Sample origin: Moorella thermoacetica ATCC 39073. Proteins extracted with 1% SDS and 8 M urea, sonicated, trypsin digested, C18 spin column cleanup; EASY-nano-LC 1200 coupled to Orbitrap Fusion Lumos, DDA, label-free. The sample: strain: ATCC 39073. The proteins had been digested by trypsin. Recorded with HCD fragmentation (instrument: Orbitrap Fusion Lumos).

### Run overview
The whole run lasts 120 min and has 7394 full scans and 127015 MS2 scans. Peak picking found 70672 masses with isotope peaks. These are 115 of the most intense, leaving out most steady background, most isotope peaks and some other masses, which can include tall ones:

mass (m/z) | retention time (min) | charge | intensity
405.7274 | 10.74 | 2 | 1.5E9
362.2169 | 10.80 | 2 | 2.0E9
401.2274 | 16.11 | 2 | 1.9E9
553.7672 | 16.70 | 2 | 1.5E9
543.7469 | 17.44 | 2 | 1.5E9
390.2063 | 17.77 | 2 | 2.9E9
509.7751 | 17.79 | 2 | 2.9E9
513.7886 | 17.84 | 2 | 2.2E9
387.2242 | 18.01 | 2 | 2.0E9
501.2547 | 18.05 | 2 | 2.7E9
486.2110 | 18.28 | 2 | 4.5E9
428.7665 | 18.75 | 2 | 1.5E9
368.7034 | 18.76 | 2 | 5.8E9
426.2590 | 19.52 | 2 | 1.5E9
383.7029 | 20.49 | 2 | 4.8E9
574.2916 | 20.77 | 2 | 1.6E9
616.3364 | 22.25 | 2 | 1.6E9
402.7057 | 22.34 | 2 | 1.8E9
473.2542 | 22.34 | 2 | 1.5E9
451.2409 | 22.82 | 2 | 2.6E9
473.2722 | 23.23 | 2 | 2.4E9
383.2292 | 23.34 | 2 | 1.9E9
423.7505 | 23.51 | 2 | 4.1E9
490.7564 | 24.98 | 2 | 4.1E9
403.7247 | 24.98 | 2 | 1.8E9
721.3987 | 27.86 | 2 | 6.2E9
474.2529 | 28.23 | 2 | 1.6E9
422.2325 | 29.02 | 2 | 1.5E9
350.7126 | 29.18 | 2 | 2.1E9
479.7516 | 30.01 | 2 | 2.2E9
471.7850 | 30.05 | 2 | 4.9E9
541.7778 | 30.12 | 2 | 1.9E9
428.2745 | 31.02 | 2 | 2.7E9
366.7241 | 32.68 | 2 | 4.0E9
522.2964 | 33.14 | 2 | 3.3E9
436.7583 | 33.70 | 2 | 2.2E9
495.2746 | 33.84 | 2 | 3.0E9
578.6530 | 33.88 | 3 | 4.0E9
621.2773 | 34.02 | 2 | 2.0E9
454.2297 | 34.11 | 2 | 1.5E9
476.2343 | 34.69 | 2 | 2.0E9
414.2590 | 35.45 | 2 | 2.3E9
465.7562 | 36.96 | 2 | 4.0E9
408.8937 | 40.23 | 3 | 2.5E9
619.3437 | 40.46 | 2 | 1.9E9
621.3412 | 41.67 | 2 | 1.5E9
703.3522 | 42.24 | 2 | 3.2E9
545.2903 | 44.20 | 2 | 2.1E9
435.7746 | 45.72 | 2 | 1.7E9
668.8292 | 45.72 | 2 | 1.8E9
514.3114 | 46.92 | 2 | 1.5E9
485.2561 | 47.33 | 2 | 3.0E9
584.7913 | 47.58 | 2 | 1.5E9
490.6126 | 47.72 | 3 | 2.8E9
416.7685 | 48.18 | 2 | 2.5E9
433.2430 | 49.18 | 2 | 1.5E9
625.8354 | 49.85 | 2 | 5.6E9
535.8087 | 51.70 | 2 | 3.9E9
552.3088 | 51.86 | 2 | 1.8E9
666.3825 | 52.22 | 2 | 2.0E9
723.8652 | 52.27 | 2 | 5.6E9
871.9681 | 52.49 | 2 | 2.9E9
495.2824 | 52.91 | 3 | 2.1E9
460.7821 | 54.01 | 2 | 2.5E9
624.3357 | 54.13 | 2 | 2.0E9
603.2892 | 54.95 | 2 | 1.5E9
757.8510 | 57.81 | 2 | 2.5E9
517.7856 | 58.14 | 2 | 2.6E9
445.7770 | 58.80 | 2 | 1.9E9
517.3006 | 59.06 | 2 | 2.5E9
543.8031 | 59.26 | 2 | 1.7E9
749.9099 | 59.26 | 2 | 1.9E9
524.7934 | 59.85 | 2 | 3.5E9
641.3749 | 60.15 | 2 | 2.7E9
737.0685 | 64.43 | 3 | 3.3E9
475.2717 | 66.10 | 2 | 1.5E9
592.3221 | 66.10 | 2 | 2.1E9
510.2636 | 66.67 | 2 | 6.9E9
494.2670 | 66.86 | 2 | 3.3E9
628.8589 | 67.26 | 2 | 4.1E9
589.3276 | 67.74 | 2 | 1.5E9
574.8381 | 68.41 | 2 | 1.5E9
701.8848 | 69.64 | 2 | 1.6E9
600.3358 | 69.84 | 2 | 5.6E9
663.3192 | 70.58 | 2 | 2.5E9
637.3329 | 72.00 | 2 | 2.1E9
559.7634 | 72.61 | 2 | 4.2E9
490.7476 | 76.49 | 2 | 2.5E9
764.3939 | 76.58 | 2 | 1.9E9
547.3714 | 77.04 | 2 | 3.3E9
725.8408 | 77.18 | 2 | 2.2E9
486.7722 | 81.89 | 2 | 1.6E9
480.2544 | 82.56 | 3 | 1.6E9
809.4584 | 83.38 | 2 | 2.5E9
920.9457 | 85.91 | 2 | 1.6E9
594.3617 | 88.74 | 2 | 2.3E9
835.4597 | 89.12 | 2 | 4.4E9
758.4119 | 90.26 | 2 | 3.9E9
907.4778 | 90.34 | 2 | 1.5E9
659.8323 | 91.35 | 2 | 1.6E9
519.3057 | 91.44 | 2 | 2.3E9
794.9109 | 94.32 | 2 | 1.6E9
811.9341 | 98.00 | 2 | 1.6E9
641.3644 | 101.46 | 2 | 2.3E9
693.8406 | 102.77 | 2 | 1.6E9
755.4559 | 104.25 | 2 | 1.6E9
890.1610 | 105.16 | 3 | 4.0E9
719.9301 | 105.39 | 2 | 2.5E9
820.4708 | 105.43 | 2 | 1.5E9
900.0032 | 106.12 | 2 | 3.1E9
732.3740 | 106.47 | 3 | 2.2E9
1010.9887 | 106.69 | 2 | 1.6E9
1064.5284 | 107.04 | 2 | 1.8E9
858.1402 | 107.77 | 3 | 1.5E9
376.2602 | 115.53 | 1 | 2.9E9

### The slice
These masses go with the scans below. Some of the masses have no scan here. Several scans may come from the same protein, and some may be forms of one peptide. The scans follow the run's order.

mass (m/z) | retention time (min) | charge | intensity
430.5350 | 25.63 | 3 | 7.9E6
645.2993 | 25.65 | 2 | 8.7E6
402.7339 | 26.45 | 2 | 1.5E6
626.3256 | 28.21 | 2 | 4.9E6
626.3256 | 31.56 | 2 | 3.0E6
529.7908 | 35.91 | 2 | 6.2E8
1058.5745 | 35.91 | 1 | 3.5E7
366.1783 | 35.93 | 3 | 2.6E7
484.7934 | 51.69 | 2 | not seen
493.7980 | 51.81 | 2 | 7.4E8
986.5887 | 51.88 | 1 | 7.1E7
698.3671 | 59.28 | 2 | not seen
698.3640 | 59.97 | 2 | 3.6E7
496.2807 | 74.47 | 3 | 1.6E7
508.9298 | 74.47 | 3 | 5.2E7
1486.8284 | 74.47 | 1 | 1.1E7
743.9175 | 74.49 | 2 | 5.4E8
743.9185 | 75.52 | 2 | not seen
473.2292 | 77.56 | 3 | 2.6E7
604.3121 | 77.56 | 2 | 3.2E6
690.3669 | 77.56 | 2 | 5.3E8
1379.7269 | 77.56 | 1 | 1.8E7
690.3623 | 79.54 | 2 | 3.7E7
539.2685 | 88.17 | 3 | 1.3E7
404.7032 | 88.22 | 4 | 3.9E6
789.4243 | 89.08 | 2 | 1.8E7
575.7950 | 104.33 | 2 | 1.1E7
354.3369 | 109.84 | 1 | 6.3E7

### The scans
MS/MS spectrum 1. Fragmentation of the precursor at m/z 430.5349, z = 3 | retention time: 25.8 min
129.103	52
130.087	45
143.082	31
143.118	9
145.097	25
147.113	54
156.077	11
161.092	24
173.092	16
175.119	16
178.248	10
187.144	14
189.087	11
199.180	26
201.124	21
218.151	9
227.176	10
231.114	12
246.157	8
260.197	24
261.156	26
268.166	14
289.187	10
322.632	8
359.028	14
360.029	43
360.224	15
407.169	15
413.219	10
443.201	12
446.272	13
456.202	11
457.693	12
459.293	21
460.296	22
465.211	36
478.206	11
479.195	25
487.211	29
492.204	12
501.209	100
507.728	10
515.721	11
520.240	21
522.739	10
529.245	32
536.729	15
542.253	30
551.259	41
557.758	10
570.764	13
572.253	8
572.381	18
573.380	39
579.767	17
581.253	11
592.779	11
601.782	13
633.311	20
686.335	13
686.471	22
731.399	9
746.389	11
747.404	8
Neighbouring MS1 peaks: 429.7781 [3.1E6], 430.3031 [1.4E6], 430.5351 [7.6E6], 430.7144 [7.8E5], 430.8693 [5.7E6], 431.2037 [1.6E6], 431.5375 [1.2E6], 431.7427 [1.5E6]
Shortlist:
* STGSVTTTIDAAK plus a calcium ion in place of two protons (+37.947 Da), site not determined: 0.90
Peak assignments:
147.113  y1
218.151  y2
289.187  y3
145.097  y3²⁺
551.259  y11²⁺
601.782  y12²⁺
189.087  b2
129.103  y1-H2O
130.087  y1-NH3
201.124  y2-NH3
542.253  y11-H2O²⁺
592.779  y12-H2O²⁺
161.092  a2

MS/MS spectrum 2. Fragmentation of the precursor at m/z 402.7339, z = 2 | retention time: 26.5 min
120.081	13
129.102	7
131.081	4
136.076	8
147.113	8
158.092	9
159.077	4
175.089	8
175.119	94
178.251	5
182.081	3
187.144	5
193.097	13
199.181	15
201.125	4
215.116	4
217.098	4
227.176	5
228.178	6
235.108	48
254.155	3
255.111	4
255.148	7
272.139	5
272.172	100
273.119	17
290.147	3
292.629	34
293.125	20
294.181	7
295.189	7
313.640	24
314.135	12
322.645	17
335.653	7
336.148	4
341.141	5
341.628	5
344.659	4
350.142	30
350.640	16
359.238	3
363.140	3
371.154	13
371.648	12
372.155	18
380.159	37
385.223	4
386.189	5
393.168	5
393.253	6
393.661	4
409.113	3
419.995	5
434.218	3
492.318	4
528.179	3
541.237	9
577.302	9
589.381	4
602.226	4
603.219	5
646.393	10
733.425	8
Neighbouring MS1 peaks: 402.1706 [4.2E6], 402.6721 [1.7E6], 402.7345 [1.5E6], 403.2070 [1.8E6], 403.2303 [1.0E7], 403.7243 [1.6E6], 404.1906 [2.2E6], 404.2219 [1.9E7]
Shortlist:
* ASGPVVFK: 0.90
Peak assignments:
147.113  y1
294.181  y2
393.253  y3
492.318  y4
295.189  y5²⁺
646.393  y6
733.425  y7
159.077  b2
129.102  y1-H2O
131.081  a2
120.081  immonium F

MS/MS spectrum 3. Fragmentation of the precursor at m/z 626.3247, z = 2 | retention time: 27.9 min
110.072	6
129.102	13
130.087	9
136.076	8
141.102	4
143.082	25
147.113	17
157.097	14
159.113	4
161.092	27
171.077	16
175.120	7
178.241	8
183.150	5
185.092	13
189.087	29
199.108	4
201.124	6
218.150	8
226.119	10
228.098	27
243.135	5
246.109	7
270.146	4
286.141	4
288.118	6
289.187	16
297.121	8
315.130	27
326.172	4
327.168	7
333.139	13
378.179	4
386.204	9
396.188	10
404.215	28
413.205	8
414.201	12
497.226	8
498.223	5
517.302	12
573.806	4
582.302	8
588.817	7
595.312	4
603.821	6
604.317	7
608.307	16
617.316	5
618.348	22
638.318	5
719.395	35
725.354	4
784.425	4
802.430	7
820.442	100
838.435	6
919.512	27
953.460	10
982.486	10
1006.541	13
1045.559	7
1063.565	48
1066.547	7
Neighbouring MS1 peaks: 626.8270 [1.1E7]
Against scan 1, the neutral mass is about 37.95 Da lighter. Shared peaks include scan 1's b2, y1, y2 and y3.
Shortlist:
* STGSVTTTIDAAK: 0.99
Peak assignments:
147.113  y1
218.150  y2
289.187  y3
404.215  y4
517.302  y5
618.348  y6
719.395  y7
820.442  y8
919.512  y9
1006.541  y10
1063.565  y11
189.087  b2
246.109  b3
333.139  b4
129.102  y1-H2O
130.087  y1-NH3
201.124  y2-NH3
386.204  y4-H2O
802.430  y8-H2O
1045.559  y11-H2O
573.806  y12-H2O²⁺
171.077  b2-H2O
228.098  b3-H2O
315.130  b4-H2O
414.201  b5-H2O
161.092  a2
617.316  precursor-H2O²⁺
143.082  int AA

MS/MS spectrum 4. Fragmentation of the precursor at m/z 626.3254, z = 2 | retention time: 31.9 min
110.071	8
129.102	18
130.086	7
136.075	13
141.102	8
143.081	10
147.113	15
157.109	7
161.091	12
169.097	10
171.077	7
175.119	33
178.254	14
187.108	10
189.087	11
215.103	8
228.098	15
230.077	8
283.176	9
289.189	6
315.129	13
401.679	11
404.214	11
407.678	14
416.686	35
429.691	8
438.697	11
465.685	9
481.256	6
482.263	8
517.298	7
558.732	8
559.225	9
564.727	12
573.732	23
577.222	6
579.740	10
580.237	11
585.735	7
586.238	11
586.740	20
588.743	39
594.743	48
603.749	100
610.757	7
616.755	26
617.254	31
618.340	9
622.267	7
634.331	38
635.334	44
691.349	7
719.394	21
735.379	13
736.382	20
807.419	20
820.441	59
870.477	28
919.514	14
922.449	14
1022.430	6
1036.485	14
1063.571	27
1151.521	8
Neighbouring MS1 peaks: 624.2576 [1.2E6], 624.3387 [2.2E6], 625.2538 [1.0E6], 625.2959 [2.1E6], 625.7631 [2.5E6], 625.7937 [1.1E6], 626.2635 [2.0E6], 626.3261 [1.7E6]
The same precursor as scan 3, but 4 min later. The peaks in common include scan 3's y3, y4, y5, y6, y7, y8, y9 and y11.
Shortlist:
* STGSVTTTIDAAK: 0.99
Peak assignments:
147.113  y1
289.189  y3
404.214  y4
517.298  y5
618.340  y6
719.394  y7
820.441  y8
919.514  y9
1063.571  y11
189.087  b2
129.102  y1-H2O
130.086  y1-NH3
171.077  b2-H2O
228.098  b3-H2O
315.129  b4-H2O
161.091  a2

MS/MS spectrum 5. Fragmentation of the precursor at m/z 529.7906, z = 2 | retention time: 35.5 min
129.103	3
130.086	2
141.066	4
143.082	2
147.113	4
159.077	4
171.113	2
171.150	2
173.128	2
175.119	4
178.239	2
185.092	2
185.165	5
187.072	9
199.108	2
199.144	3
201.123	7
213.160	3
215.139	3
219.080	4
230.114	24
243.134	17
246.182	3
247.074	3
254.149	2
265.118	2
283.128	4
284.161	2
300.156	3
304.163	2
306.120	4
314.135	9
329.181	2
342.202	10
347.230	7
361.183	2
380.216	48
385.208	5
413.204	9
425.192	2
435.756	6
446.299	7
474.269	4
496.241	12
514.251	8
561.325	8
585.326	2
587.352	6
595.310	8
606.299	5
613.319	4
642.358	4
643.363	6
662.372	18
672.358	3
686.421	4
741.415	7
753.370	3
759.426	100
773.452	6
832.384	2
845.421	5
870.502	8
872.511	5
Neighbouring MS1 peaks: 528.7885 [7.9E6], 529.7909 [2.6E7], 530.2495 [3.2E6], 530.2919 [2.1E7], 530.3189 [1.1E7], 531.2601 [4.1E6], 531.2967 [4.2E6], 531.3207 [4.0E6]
Shortlist:
* ADIPTDVTVK: 0.99
Peak assignments:
147.113  y1
246.182  y2
347.230  y3
446.299  y4
561.325  y5
662.372  y6
759.426  y7
380.216  y7²⁺
872.511  y8
187.072  b2
300.156  b3
129.103  y1-H2O
130.086  y1-NH3
741.415  y7-H2O
159.077  a2
171.113  int PT-CO
173.128  int VT-CO
199.108  int PT
201.123  int VT
314.135  int PTD
413.204  int PTDV
514.251  int PTDVT
613.319  int PTDVTV

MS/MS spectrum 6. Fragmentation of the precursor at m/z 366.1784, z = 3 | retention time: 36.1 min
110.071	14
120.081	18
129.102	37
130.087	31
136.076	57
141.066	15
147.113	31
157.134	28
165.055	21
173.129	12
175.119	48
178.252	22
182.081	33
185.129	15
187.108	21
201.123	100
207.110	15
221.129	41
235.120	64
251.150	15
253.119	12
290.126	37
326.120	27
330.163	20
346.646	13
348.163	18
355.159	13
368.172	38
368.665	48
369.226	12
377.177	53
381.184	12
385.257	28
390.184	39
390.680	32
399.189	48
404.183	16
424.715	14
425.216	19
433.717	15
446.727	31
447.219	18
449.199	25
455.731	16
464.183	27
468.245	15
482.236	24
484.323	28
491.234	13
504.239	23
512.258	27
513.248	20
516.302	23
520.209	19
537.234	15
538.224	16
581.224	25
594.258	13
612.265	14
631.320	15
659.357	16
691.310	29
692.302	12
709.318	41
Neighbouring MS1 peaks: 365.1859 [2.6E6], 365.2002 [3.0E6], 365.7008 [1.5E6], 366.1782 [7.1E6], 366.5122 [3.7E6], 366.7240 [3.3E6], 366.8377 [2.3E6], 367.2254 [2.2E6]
Shortlist:
* ADIPTDVTVK with a calcium ion in place of two protons (+37.947 Da); the site is not settled: 0.40
Peak assignments:
147.113  y1
399.189  y7²⁺
455.731  y8²⁺
513.248  y9²⁺
129.102  y1-H2O
130.087  y1-NH3
390.184  y7-H2O²⁺
390.680  y7-NH3²⁺
446.727  y8-H2O²⁺
447.219  y8-NH3²⁺
504.239  y9-H2O²⁺

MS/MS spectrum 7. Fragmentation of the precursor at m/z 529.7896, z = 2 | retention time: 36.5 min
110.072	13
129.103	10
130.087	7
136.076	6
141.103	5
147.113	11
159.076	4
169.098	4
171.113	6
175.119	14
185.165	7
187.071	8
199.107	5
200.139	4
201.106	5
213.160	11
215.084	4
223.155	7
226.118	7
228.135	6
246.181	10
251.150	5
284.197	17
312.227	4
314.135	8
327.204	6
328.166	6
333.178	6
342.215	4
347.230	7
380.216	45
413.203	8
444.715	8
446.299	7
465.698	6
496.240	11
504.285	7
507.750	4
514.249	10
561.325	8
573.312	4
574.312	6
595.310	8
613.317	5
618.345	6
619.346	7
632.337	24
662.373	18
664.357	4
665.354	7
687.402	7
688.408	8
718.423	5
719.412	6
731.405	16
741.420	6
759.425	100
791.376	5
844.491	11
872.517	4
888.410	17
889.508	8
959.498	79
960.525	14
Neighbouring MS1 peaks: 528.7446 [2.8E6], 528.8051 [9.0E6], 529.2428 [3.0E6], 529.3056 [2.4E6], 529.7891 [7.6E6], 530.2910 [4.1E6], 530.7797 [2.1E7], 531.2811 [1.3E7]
The same precursor as scan 5. Recurring here: scan 5's y2, y3, y4, y5, y6, y7, y7²⁺ and y8.
Shortlist:
* ADIPTDVTVK: 0.99
Peak assignments:
147.113  y1
246.181  y2
347.230  y3
446.299  y4
561.325  y5
662.373  y6
759.425  y7
380.216  y7²⁺
872.517  y8
187.071  b2
129.103  y1-H2O
130.087  y1-NH3
741.420  y7-H2O
159.076  a2
314.135  int PTD
413.203  int PTDV
514.249  int PTDVT
613.317  int PTDVTV

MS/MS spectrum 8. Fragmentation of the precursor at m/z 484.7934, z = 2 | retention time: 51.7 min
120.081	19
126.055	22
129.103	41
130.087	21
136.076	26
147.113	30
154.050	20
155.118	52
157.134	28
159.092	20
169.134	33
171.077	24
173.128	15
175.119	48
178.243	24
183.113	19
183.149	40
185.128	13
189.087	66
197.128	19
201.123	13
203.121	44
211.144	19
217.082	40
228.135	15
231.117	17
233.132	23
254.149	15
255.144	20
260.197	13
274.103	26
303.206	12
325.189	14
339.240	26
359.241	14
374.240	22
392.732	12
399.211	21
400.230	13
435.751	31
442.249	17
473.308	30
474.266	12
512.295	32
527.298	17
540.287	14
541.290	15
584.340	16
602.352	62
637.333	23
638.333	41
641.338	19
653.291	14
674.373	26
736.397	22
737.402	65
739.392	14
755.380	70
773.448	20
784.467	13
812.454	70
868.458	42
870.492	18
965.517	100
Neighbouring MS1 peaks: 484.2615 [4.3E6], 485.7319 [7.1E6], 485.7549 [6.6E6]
Shortlist:
* ALS(-h2o)LEVAGVK: 0.80
Peak assignments:
147.113  y1
303.206  y3
374.240  y4
473.308  y5
602.352  y6
392.732  y8²⁺
185.128  b2
254.149  b3
129.103  y1-H2O
130.087  y1-NH3
584.340  y6-H2O
157.134  a2

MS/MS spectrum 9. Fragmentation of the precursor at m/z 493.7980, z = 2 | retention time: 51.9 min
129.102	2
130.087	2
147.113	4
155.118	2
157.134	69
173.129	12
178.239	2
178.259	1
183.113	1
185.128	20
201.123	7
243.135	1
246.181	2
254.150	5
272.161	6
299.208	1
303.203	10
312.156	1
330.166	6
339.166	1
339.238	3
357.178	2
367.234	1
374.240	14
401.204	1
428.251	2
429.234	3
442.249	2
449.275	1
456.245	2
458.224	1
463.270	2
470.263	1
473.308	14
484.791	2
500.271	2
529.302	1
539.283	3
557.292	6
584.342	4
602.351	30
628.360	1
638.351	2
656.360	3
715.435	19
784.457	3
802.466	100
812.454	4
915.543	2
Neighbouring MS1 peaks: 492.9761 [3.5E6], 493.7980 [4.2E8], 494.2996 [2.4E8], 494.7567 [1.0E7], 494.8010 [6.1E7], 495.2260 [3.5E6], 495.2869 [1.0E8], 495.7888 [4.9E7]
Shortlist:
* ALSLEVAGVK: 0.99
Peak assignments:
147.113  y1
246.181  y2
303.203  y3
374.240  y4
473.308  y5
602.351  y6
715.435  y7
802.466  y8
915.543  y9
185.128  b2
272.161  b3
129.102  y1-H2O
130.087  y1-NH3
584.342  y6-H2O
784.457  y8-H2O
449.275  y9-H2O²⁺
254.150  b3-H2O
367.234  b4-H2O
157.134  a2
484.791  precursor-H2O²⁺
173.129  int LS-CO
183.113  int LS-H2O
201.123  int LS
243.135  int LE
312.156  int SLE-H2O
330.166  int SLE
357.178  int EVAG
429.234  int SLEV

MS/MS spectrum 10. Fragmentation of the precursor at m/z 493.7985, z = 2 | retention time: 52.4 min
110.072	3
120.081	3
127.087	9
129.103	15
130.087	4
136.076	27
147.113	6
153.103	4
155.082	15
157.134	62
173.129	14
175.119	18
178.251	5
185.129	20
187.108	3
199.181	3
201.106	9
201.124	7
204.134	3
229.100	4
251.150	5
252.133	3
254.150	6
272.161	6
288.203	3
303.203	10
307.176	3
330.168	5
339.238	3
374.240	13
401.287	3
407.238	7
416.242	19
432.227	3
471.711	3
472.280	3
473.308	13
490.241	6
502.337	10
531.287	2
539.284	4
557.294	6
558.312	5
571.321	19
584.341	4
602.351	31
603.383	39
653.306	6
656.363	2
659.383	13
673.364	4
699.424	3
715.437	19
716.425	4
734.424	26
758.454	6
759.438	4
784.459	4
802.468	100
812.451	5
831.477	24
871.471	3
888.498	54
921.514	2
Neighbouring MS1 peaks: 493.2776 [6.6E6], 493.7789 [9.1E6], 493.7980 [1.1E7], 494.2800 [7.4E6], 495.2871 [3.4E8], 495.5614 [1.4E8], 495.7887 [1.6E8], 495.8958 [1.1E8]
Same precursor as scan 9 and at about the same time. Shared peaks include scan 9's b3, y1, y3, y4, y5, y6, y7 and y8.
Shortlist:
* ALSLEVAGVK: 0.99
Peak assignments:
147.113  y1
303.203  y3
374.240  y4
473.308  y5
602.351  y6
715.437  y7
802.468  y8
185.129  b2
272.161  b3
129.103  y1-H2O
130.087  y1-NH3
584.341  y6-H2O
784.459  y8-H2O
254.150  b3-H2O
157.134  a2
330.168  int SLE
Probably mixed in: LHLGHYVGSLINR, 3+, precursor 493.61. Ions: y1 175.119, b2 251.150, b5 558.312, y6 659.383, y7 758.454, y8 921.514

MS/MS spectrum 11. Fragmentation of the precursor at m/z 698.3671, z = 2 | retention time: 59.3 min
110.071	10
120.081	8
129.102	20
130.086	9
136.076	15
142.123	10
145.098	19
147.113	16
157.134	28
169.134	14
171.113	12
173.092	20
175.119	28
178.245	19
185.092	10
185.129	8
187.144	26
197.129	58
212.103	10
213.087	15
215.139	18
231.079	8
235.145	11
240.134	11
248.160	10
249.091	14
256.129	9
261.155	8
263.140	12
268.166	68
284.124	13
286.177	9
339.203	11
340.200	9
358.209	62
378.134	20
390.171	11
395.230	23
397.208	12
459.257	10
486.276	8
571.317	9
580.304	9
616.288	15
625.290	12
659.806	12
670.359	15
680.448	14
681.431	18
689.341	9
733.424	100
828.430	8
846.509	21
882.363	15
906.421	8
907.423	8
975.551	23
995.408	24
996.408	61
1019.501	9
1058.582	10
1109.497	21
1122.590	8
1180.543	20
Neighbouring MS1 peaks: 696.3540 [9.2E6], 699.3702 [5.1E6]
Shortlist:
* TATM(ox)ELPAAVFTK: 0.99
Peak assignments:
147.113  y1
248.160  y2
395.230  y3
733.424  y7
846.509  y8
975.551  y9
1122.590  y10
173.092  b2
129.102  y1-H2O
130.086  y1-NH3
358.209  y7-H2O²⁺
256.129  b3-H2O
145.098  a2
240.134  int PAA
339.203  int PAAV
378.134  int TM(ox)E
390.171  int M(ox)EL
120.081  immonium F

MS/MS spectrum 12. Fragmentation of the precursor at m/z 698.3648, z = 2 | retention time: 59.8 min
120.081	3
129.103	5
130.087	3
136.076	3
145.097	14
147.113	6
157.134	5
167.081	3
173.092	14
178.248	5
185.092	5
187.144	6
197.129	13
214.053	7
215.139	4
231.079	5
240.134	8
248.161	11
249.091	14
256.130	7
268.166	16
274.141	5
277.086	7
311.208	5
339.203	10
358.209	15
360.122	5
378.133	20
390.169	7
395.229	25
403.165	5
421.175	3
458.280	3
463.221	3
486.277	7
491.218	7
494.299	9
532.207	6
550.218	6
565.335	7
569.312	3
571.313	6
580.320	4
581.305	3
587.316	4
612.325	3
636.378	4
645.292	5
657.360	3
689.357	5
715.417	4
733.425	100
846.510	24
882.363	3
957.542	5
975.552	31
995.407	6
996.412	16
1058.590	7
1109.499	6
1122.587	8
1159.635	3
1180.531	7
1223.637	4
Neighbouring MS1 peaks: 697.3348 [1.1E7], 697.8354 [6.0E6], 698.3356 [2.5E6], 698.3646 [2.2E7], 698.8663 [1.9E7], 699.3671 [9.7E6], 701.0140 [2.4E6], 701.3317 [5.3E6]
Same precursor as scan 11 and at about the same time. Recurring here: scan 11's b2, y1, y2, y3, y7, y8, y9 and y10.
Shortlist:
* TATM(ox)ELPAAVFTK: 0.99
Peak assignments:
147.113  y1
248.161  y2
395.229  y3
494.299  y4
565.335  y5
636.378  y6
733.425  y7
846.510  y8
975.552  y9
1122.587  y10
1223.637  y11
612.325  y11²⁺
173.092  b2
274.141  b3
421.175  b4
550.218  b5
129.103  y1-H2O
130.087  y1-NH3
715.417  y7-H2O
358.209  y7-H2O²⁺
957.542  y9-H2O
1058.590  y10-CH4SO
1159.635  y11-CH4SO
580.320  y11-CH4SO²⁺
256.130  b3-H2O
403.165  b4-H2O
532.207  b5-H2O
645.292  b6-H2O
145.097  a2
689.357  precursor-H2O²⁺
231.079  int TM(ox)-H2O
240.134  int PAA
249.091  int TM(ox)
277.086  int M(ox)E
339.203  int PAAV
360.122  int TM(ox)E-H2O
378.133  int TM(ox)E
390.169  int M(ox)EL
491.218  int TM(ox)EL
587.316  int PAAVFT
120.081  immonium F

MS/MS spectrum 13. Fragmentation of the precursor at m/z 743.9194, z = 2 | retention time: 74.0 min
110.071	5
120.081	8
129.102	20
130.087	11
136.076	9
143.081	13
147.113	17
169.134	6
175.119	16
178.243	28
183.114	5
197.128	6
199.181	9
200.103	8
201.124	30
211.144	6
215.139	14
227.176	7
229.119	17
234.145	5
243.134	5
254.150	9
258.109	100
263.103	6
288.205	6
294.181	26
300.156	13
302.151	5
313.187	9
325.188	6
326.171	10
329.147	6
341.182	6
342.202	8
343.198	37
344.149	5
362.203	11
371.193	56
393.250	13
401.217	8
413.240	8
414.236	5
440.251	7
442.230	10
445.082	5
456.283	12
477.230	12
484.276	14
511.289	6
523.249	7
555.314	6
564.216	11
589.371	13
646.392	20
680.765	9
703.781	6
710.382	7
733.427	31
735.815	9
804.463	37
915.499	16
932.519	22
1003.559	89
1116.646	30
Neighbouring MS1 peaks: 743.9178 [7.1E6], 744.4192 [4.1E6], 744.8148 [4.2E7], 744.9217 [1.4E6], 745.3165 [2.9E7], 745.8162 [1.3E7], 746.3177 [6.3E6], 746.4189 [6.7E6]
Relative to scan 2, this peptide measures about 682.37 Da heavier. Shared peaks include that scan's y1, y2, y3, y6 and y7.
Shortlist:
* AADLIAQASGPVVFK: 0.99
Peak assignments:
147.113  y1
294.181  y2
393.250  y3
589.371  y5
646.392  y6
733.427  y7
804.463  y8
932.519  y9
1003.559  y10
1116.646  y11
143.081  b2
258.109  b3
371.193  b4
484.276  b5
555.314  b6
129.102  y1-H2O
130.087  y1-NH3
915.499  y9-NH3
343.198  a4
456.283  a5
169.134  int PV-CO
197.128  int PV
199.181  int LI-CO
200.103  int AQ
201.124  int DL-CO
227.176  int LI
229.119  int DL
254.150  int GPV
300.156  int ADL
313.187  int IAQ
341.182  int SGPV
342.202  int DLI
413.240  int ADLI
120.081  immonium F

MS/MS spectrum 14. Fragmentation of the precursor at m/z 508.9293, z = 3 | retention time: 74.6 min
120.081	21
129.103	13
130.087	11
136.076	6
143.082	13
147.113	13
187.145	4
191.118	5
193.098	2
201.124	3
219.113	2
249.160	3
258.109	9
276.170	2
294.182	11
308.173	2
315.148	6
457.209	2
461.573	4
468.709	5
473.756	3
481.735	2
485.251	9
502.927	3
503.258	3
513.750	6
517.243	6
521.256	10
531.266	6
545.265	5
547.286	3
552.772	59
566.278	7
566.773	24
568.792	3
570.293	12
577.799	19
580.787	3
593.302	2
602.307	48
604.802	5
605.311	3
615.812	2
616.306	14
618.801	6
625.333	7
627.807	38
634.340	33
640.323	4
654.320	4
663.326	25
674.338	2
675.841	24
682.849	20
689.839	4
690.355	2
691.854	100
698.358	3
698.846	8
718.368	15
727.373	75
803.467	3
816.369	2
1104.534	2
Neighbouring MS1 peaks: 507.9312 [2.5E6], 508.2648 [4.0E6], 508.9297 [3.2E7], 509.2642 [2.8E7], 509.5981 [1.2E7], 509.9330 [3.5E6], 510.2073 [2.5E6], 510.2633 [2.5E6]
Shortlist: no reliable match

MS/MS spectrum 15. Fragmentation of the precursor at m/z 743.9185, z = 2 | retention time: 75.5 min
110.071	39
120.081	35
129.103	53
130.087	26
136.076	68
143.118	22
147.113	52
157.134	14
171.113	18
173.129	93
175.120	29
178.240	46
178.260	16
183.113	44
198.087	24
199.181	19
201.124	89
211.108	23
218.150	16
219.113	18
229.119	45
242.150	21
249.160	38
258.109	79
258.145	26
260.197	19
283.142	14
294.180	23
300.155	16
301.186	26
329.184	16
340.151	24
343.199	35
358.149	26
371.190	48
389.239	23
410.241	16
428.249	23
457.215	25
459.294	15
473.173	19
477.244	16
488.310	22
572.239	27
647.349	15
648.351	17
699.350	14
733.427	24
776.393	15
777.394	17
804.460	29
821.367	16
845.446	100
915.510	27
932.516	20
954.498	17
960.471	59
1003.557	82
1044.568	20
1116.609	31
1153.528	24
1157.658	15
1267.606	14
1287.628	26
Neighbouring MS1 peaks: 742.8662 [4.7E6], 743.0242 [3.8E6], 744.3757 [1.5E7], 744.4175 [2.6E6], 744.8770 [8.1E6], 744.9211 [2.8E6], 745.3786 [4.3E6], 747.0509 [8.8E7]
The same precursor as scan 13, but 2 min later. Recurring here: that scan's b3, b4, y1, y2, y7, y8, y9 and y10.
Shortlist:
* AADLIAQASGPVVFK: 0.99
Peak assignments:
147.113  y1
294.180  y2
733.427  y7
804.460  y8
932.516  y9
1003.557  y10
258.109  b3
371.190  b4
129.103  y1-H2O
130.087  y1-NH3
343.199  a4
300.155  int ADL
120.081  immonium F
Probably mixed in: SLGNGVDPMEVIEK, 2+, precursor 744.38. Ions: b2 201.124, b3 258.145, y3 389.239, y4 488.310, y7 845.446, y8 960.471, y12 1287.628

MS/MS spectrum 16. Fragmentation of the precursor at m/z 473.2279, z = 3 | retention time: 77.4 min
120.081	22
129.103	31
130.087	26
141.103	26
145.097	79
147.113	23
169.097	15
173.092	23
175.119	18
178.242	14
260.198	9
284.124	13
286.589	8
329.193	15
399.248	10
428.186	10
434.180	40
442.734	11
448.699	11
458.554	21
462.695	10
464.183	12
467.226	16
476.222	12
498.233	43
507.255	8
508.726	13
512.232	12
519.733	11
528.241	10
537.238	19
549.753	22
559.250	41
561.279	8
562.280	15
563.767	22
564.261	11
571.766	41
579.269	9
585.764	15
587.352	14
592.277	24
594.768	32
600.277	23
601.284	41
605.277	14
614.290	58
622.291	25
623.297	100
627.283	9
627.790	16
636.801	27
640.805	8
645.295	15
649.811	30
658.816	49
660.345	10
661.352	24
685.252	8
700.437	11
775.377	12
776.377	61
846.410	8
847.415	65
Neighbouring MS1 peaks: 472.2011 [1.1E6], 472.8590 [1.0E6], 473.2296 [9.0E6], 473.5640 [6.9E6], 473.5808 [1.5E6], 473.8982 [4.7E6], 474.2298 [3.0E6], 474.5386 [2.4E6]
Shortlist: no peptide assigned

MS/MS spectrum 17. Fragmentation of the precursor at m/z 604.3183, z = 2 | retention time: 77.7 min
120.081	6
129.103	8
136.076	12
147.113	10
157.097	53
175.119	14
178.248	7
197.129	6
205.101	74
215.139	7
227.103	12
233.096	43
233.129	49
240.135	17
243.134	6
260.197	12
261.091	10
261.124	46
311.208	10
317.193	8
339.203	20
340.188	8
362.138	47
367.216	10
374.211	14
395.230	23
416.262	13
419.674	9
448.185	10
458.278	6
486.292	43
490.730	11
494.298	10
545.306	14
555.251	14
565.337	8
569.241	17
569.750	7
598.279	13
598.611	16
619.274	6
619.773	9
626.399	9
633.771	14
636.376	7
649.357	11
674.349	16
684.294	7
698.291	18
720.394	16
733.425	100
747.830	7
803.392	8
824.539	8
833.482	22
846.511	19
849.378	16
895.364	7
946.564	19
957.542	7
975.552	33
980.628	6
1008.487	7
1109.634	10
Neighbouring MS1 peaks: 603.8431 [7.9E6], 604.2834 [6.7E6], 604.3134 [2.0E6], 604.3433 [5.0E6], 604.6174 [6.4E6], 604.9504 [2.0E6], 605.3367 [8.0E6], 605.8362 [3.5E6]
Compared with scan 12, the neutral mass is about 188.09 Da lighter. Recurring here: that scan's y1, y3, y4, y5, y6, y7, y8 and y9.
Shortlist:
* TMELPAAVFTK: 0.90
Peak assignments:
147.113  y1
395.230  y3
494.298  y4
565.337  y5
636.376  y6
733.425  y7
367.216  y7²⁺
846.511  y8
975.552  y9
233.096  b2
362.138  b3
129.103  y1-H2O
957.542  y9-H2O
205.101  a2
240.135  int PAA
339.203  int PAAV
340.188  int ELP
120.081  immonium F

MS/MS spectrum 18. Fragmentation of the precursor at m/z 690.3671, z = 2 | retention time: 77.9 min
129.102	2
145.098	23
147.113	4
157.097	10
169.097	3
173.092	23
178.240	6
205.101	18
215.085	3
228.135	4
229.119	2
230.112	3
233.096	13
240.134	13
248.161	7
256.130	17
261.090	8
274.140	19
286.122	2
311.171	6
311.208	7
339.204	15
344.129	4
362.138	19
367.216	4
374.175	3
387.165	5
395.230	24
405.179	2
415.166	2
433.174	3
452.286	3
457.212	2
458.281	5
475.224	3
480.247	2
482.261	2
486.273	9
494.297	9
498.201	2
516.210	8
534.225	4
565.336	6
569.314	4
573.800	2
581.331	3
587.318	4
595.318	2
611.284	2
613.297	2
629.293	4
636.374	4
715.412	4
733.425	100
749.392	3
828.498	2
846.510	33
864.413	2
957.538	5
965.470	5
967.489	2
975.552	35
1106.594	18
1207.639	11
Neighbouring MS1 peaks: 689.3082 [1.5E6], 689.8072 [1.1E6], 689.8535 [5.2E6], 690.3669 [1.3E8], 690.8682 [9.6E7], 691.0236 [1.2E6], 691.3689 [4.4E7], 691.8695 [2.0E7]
Compared with scan 12, the neutral mass is about 16.00 Da lighter. The peaks in common include scan 12's y2, y3, y4, y5, y6, y7, y8 and y9. Shifted by that mass: scan 12's b4 to 405.179, b5 to 534.225, y10 to 1106.594, y11 to 1207.639.
Shortlist:
* TATMELPAAVFTK: 0.99
Peak assignments:
147.113  y1
248.161  y2
395.230  y3
494.297  y4
565.336  y5
636.374  y6
733.425  y7
367.216  y7²⁺
846.510  y8
975.552  y9
1106.594  y10
1207.639  y11
173.092  b2
274.140  b3
405.179  b4
534.225  b5
129.102  y1-H2O
715.412  y7-H2O
828.498  y8-H2O
957.538  y9-H2O
595.318  y11-H2O²⁺
256.130  b3-H2O
516.210  b5-H2O
629.293  b6-H2O
967.489  b10-H2O
145.098  a2
169.097  int PA
205.101  int TM-CO
215.085  int TM-H2O
233.096  int TM
240.134  int PAA
261.090  int ME
339.204  int PAAV
344.129  int TME-H2O
362.138  int TME
374.175  int MEL
433.174  int ATME
475.224  int TMEL
486.273  int PAAVF
587.318  int PAAVFT

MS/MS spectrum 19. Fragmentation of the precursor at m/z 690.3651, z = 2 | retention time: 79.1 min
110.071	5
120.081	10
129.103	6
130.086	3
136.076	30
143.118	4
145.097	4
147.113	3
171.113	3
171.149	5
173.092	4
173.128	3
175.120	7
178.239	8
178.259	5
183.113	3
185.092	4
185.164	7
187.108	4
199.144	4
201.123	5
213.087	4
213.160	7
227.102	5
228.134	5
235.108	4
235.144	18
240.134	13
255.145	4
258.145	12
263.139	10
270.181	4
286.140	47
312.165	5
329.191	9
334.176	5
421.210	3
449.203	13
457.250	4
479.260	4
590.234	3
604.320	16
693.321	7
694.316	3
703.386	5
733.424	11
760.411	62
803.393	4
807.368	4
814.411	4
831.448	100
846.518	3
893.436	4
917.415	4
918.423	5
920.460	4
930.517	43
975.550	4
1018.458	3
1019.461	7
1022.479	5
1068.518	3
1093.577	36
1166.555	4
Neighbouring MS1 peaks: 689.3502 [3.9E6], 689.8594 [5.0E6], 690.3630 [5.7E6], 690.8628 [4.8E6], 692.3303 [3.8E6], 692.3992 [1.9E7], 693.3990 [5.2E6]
Shortlist:
* DGIYVAGVFQGPR isolated at M+1: 0.90
Peak assignments:
175.120  y1
329.191  y3
457.250  y4
604.320  y5
703.386  y6
760.411  y7
831.448  y8
930.517  y9
1093.577  y10
286.140  b3
449.203  b4
255.145  y2-NH3
312.165  y3-NH3
258.145  a3
421.210  a4
143.118  int GI-CO
171.113  int GI
228.134  int VAG
235.144  int YV-CO
263.139  int YV
334.176  int GIY
120.081  immonium F
136.076  immonium Y

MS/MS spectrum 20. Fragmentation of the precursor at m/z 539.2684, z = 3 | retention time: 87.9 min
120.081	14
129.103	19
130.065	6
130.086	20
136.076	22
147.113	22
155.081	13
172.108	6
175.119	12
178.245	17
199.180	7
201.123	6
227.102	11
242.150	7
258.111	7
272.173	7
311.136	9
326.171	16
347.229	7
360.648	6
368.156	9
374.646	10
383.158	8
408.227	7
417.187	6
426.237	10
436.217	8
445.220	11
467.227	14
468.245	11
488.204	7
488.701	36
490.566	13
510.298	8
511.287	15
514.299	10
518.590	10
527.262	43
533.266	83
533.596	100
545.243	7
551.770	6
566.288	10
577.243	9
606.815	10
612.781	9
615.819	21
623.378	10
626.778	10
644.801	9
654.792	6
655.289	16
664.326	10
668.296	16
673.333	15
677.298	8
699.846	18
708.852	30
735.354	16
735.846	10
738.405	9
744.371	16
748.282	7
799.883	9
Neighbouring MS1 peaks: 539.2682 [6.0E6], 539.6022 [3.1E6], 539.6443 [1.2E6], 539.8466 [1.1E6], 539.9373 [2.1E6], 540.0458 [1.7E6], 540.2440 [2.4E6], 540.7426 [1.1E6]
Shortlist:
* QAADVIEIDLYTVK + a calcium ion in place of two protons (+37.947 Da) (site open): 0.90
Peak assignments:
147.113  y1
347.229  y3
510.298  y4
623.378  y5
738.405  y6
566.288  y9²⁺
615.819  y10²⁺
673.333  y11²⁺
708.852  y12²⁺
744.371  y13²⁺
129.103  y1-H2O
130.086  y1-NH3
606.815  y10-H2O²⁺
664.326  y11-H2O²⁺
699.846  y12-H2O²⁺
368.156  b4-H2O
467.227  b5-H2O
748.282  b7-NH3
172.108  a2
533.266  precursor-H2O³⁺
533.596  precursor-NH3³⁺
201.123  int TV
258.111  int AAD
136.076  immonium Y

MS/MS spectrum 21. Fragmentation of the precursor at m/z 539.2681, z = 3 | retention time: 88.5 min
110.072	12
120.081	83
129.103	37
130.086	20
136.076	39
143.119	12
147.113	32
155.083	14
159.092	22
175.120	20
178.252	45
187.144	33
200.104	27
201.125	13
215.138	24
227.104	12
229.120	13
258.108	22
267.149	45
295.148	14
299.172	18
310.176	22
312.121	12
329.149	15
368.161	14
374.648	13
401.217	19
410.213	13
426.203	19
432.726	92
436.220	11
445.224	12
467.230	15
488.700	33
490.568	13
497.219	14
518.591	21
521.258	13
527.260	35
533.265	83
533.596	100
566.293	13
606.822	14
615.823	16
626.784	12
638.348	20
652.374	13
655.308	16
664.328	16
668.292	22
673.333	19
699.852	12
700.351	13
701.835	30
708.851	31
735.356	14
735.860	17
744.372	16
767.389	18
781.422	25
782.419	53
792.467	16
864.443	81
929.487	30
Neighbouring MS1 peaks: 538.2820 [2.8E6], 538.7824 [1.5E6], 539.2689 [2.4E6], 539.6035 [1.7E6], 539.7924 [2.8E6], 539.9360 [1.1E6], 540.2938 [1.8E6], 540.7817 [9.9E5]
Shortlist:
* QAADVIEIDLYTVK + a calcium ion in place of two protons (+37.947 Da) (site open): 0.40
Peak assignments:
147.113  y1
615.823  y10²⁺
673.333  y11²⁺
708.851  y12²⁺
744.372  y13²⁺
200.104  b2
129.103  y1-H2O
130.086  y1-NH3
664.328  y11-H2O²⁺
699.852  y12-H2O²⁺
735.860  y13-NH3²⁺
368.161  b4-H2O
467.230  b5-H2O
533.265  precursor-H2O³⁺
533.596  precursor-NH3³⁺
258.108  int AAD
136.076  immonium Y
700.351  y12-H2O²⁺ M+1

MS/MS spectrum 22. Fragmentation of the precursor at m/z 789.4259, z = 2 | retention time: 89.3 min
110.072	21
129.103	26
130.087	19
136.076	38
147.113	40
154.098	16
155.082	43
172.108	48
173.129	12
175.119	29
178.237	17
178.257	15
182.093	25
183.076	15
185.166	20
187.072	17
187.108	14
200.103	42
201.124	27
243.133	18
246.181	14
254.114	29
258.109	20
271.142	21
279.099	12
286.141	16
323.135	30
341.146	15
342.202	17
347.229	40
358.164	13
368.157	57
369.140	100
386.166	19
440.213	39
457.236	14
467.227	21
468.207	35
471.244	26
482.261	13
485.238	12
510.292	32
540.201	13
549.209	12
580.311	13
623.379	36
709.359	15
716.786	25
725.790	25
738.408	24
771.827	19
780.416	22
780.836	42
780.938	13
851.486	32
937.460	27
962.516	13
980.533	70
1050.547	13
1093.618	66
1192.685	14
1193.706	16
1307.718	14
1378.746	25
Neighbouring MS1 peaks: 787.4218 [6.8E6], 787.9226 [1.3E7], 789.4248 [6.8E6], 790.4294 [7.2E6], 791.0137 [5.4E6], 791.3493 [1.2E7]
Relative to scan 20, the neutral mass is about 37.95 Da lighter. The peaks in common include that scan's y1, y3, y4, y5 and y6.
Shortlist:
* QAADVIEIDLYTVK: 0.99
Peak assignments:
147.113  y1
246.181  y2
347.229  y3
510.292  y4
623.379  y5
738.408  y6
851.486  y7
980.533  y8
1093.618  y9
1192.685  y10
1307.718  y11
1378.746  y12
200.103  b2
271.142  b3
386.166  b4
485.238  b5
129.103  y1-H2O
130.087  y1-NH3
962.516  y8-H2O
482.261  y8-NH3²⁺
182.093  b2-H2O
183.076  b2-NH3
254.114  b3-NH3
368.157  b4-H2O
369.140  b4-NH3
467.227  b5-H2O
468.207  b5-NH3
580.311  b6-H2O
709.359  b7-H2O
937.460  b9-H2O
1050.547  b10-H2O
172.108  a2
780.416  precursor-H2O²⁺
173.129  int TV-CO
187.072  int AD
201.124  int TV
243.133  int IE
258.109  int AAD
286.141  int ADV
342.202  int VIE
358.164  int EID
471.244  int IEID
136.076  immonium Y

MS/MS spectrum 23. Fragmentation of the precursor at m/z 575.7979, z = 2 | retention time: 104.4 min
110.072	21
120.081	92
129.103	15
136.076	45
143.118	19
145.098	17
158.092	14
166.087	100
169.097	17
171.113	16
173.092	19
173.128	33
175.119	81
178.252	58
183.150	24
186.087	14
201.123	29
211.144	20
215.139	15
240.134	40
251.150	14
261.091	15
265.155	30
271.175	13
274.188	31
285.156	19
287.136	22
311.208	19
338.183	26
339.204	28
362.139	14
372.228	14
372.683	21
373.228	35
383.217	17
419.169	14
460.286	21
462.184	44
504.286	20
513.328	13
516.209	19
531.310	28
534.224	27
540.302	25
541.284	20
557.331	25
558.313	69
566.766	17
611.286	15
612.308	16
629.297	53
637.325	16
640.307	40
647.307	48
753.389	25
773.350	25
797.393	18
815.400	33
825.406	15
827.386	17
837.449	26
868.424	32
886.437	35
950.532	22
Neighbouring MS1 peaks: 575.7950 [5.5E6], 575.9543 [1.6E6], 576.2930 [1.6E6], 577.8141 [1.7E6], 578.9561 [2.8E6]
Against scan 18, this peptide measures about 229.14 Da lighter. Recurring here: that scan's b2 and b5. Shifted by that mass: scan 18's y3 to 166.087 (y1 here), y4 to 265.155 (y2 here), y7 to 504.286 (y5 here).
Shortlist:
* TATMELPAAVF: 0.99
Peak assignments:
166.087  y1
265.155  y2
504.286  y5
173.092  b2
534.224  b5
647.307  b6
815.400  b8
886.437  b9
516.209  b5-H2O
629.297  b6-H2O
797.393  b8-H2O
868.424  b9-H2O
145.098  a2
240.134  int PAA
339.204  int PAAV
362.139  int TME
120.081  immonium F

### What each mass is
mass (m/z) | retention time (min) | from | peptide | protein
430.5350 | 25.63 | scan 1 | STGSVTTTIDAAK and a calcium ion in place of two protons (+37.947 Da), position not fixed by the fragments | SLH domain-containing protein (Q2RM16)
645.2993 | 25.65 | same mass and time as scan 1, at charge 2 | STGSVTTTIDAAK plus a calcium ion in place of two protons (+37.947 Da), site not determined | SLH domain-containing protein (Q2RM16)
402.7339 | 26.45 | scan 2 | ASGPVVFK | SLH domain-containing protein (Q2RM16)
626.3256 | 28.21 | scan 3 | STGSVTTTIDAAK | SLH domain-containing protein (Q2RM16)
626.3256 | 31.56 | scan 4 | STGSVTTTIDAAK | SLH domain-containing protein (Q2RM16)
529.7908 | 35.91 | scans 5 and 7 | ADIPTDVTVK | SLH domain-containing protein (Q2RM16)
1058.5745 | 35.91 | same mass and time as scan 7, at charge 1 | ADIPTDVTVK | SLH domain-containing protein (Q2RM16)
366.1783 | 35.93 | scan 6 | ADIPTDVTVK + a calcium ion in place of two protons (+37.947 Da) (site open) (only a guess) | SLH domain-containing protein (Q2RM16), if the peptide is right
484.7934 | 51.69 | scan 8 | ALS(-h2o)LEVAGVK (uncertain) | SLH domain-containing protein (Q2RM16), if the peptide is right
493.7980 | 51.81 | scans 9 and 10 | ALSLEVAGVK | SLH domain-containing protein (Q2RM16)
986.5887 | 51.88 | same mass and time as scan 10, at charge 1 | ALSLEVAGVK | SLH domain-containing protein (Q2RM16)
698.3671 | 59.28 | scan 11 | TATM(ox)ELPAAVFTK | SLH domain-containing protein (Q2RM16)
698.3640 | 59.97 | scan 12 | TATM(ox)ELPAAVFTK | SLH domain-containing protein (Q2RM16)
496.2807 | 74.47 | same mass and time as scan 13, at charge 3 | AADLIAQASGPVVFK | SLH domain-containing protein (Q2RM16)
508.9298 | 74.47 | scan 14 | unlabelled | -
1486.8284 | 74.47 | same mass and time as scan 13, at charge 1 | AADLIAQASGPVVFK | SLH domain-containing protein (Q2RM16)
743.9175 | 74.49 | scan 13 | AADLIAQASGPVVFK | SLH domain-containing protein (Q2RM16)
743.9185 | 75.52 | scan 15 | AADLIAQASGPVVFK | SLH domain-containing protein (Q2RM16)
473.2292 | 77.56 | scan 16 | unlabelled | -
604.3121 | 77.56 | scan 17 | TMELPAAVFTK | SLH domain-containing protein (Q2RM16)
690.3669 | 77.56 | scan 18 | TATMELPAAVFTK | SLH domain-containing protein (Q2RM16)
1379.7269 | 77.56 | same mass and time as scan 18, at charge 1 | TATMELPAAVFTK | SLH domain-containing protein (Q2RM16)
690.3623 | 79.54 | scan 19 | DGIYVAGVFQGPR isolated at M+1 | 4Fe-4S ferredoxin, iron-sulfur binding protein (Q2RJ81)
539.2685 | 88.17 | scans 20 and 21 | QAADVIEIDLYTVK + a calcium ion in place of two protons (+37.947 Da) (site open) | SLH domain-containing protein (Q2RM16)
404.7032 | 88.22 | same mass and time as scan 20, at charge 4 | QAADVIEIDLYTVK with a calcium ion in place of two protons (+37.947 Da) (unlocalised) | SLH domain-containing protein (Q2RM16)
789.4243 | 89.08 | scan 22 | QAADVIEIDLYTVK | SLH domain-containing protein (Q2RM16)
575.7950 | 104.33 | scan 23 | TATMELPAAVF | SLH domain-containing protein (Q2RM16)
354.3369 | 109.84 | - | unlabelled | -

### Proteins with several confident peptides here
- Scans 1, 2, 3, 4, 5, 7, 9, 10, 11, 12, 13, 15, 17, 18, 20, 22 and 23: 9 peptides of SLH domain-containing protein (Moth_0188, Q2RM16). These scans cover residues 376-426, 433-442 and 487-500 of its 756 residues. Scans 6, 8 and 21 may belong here too.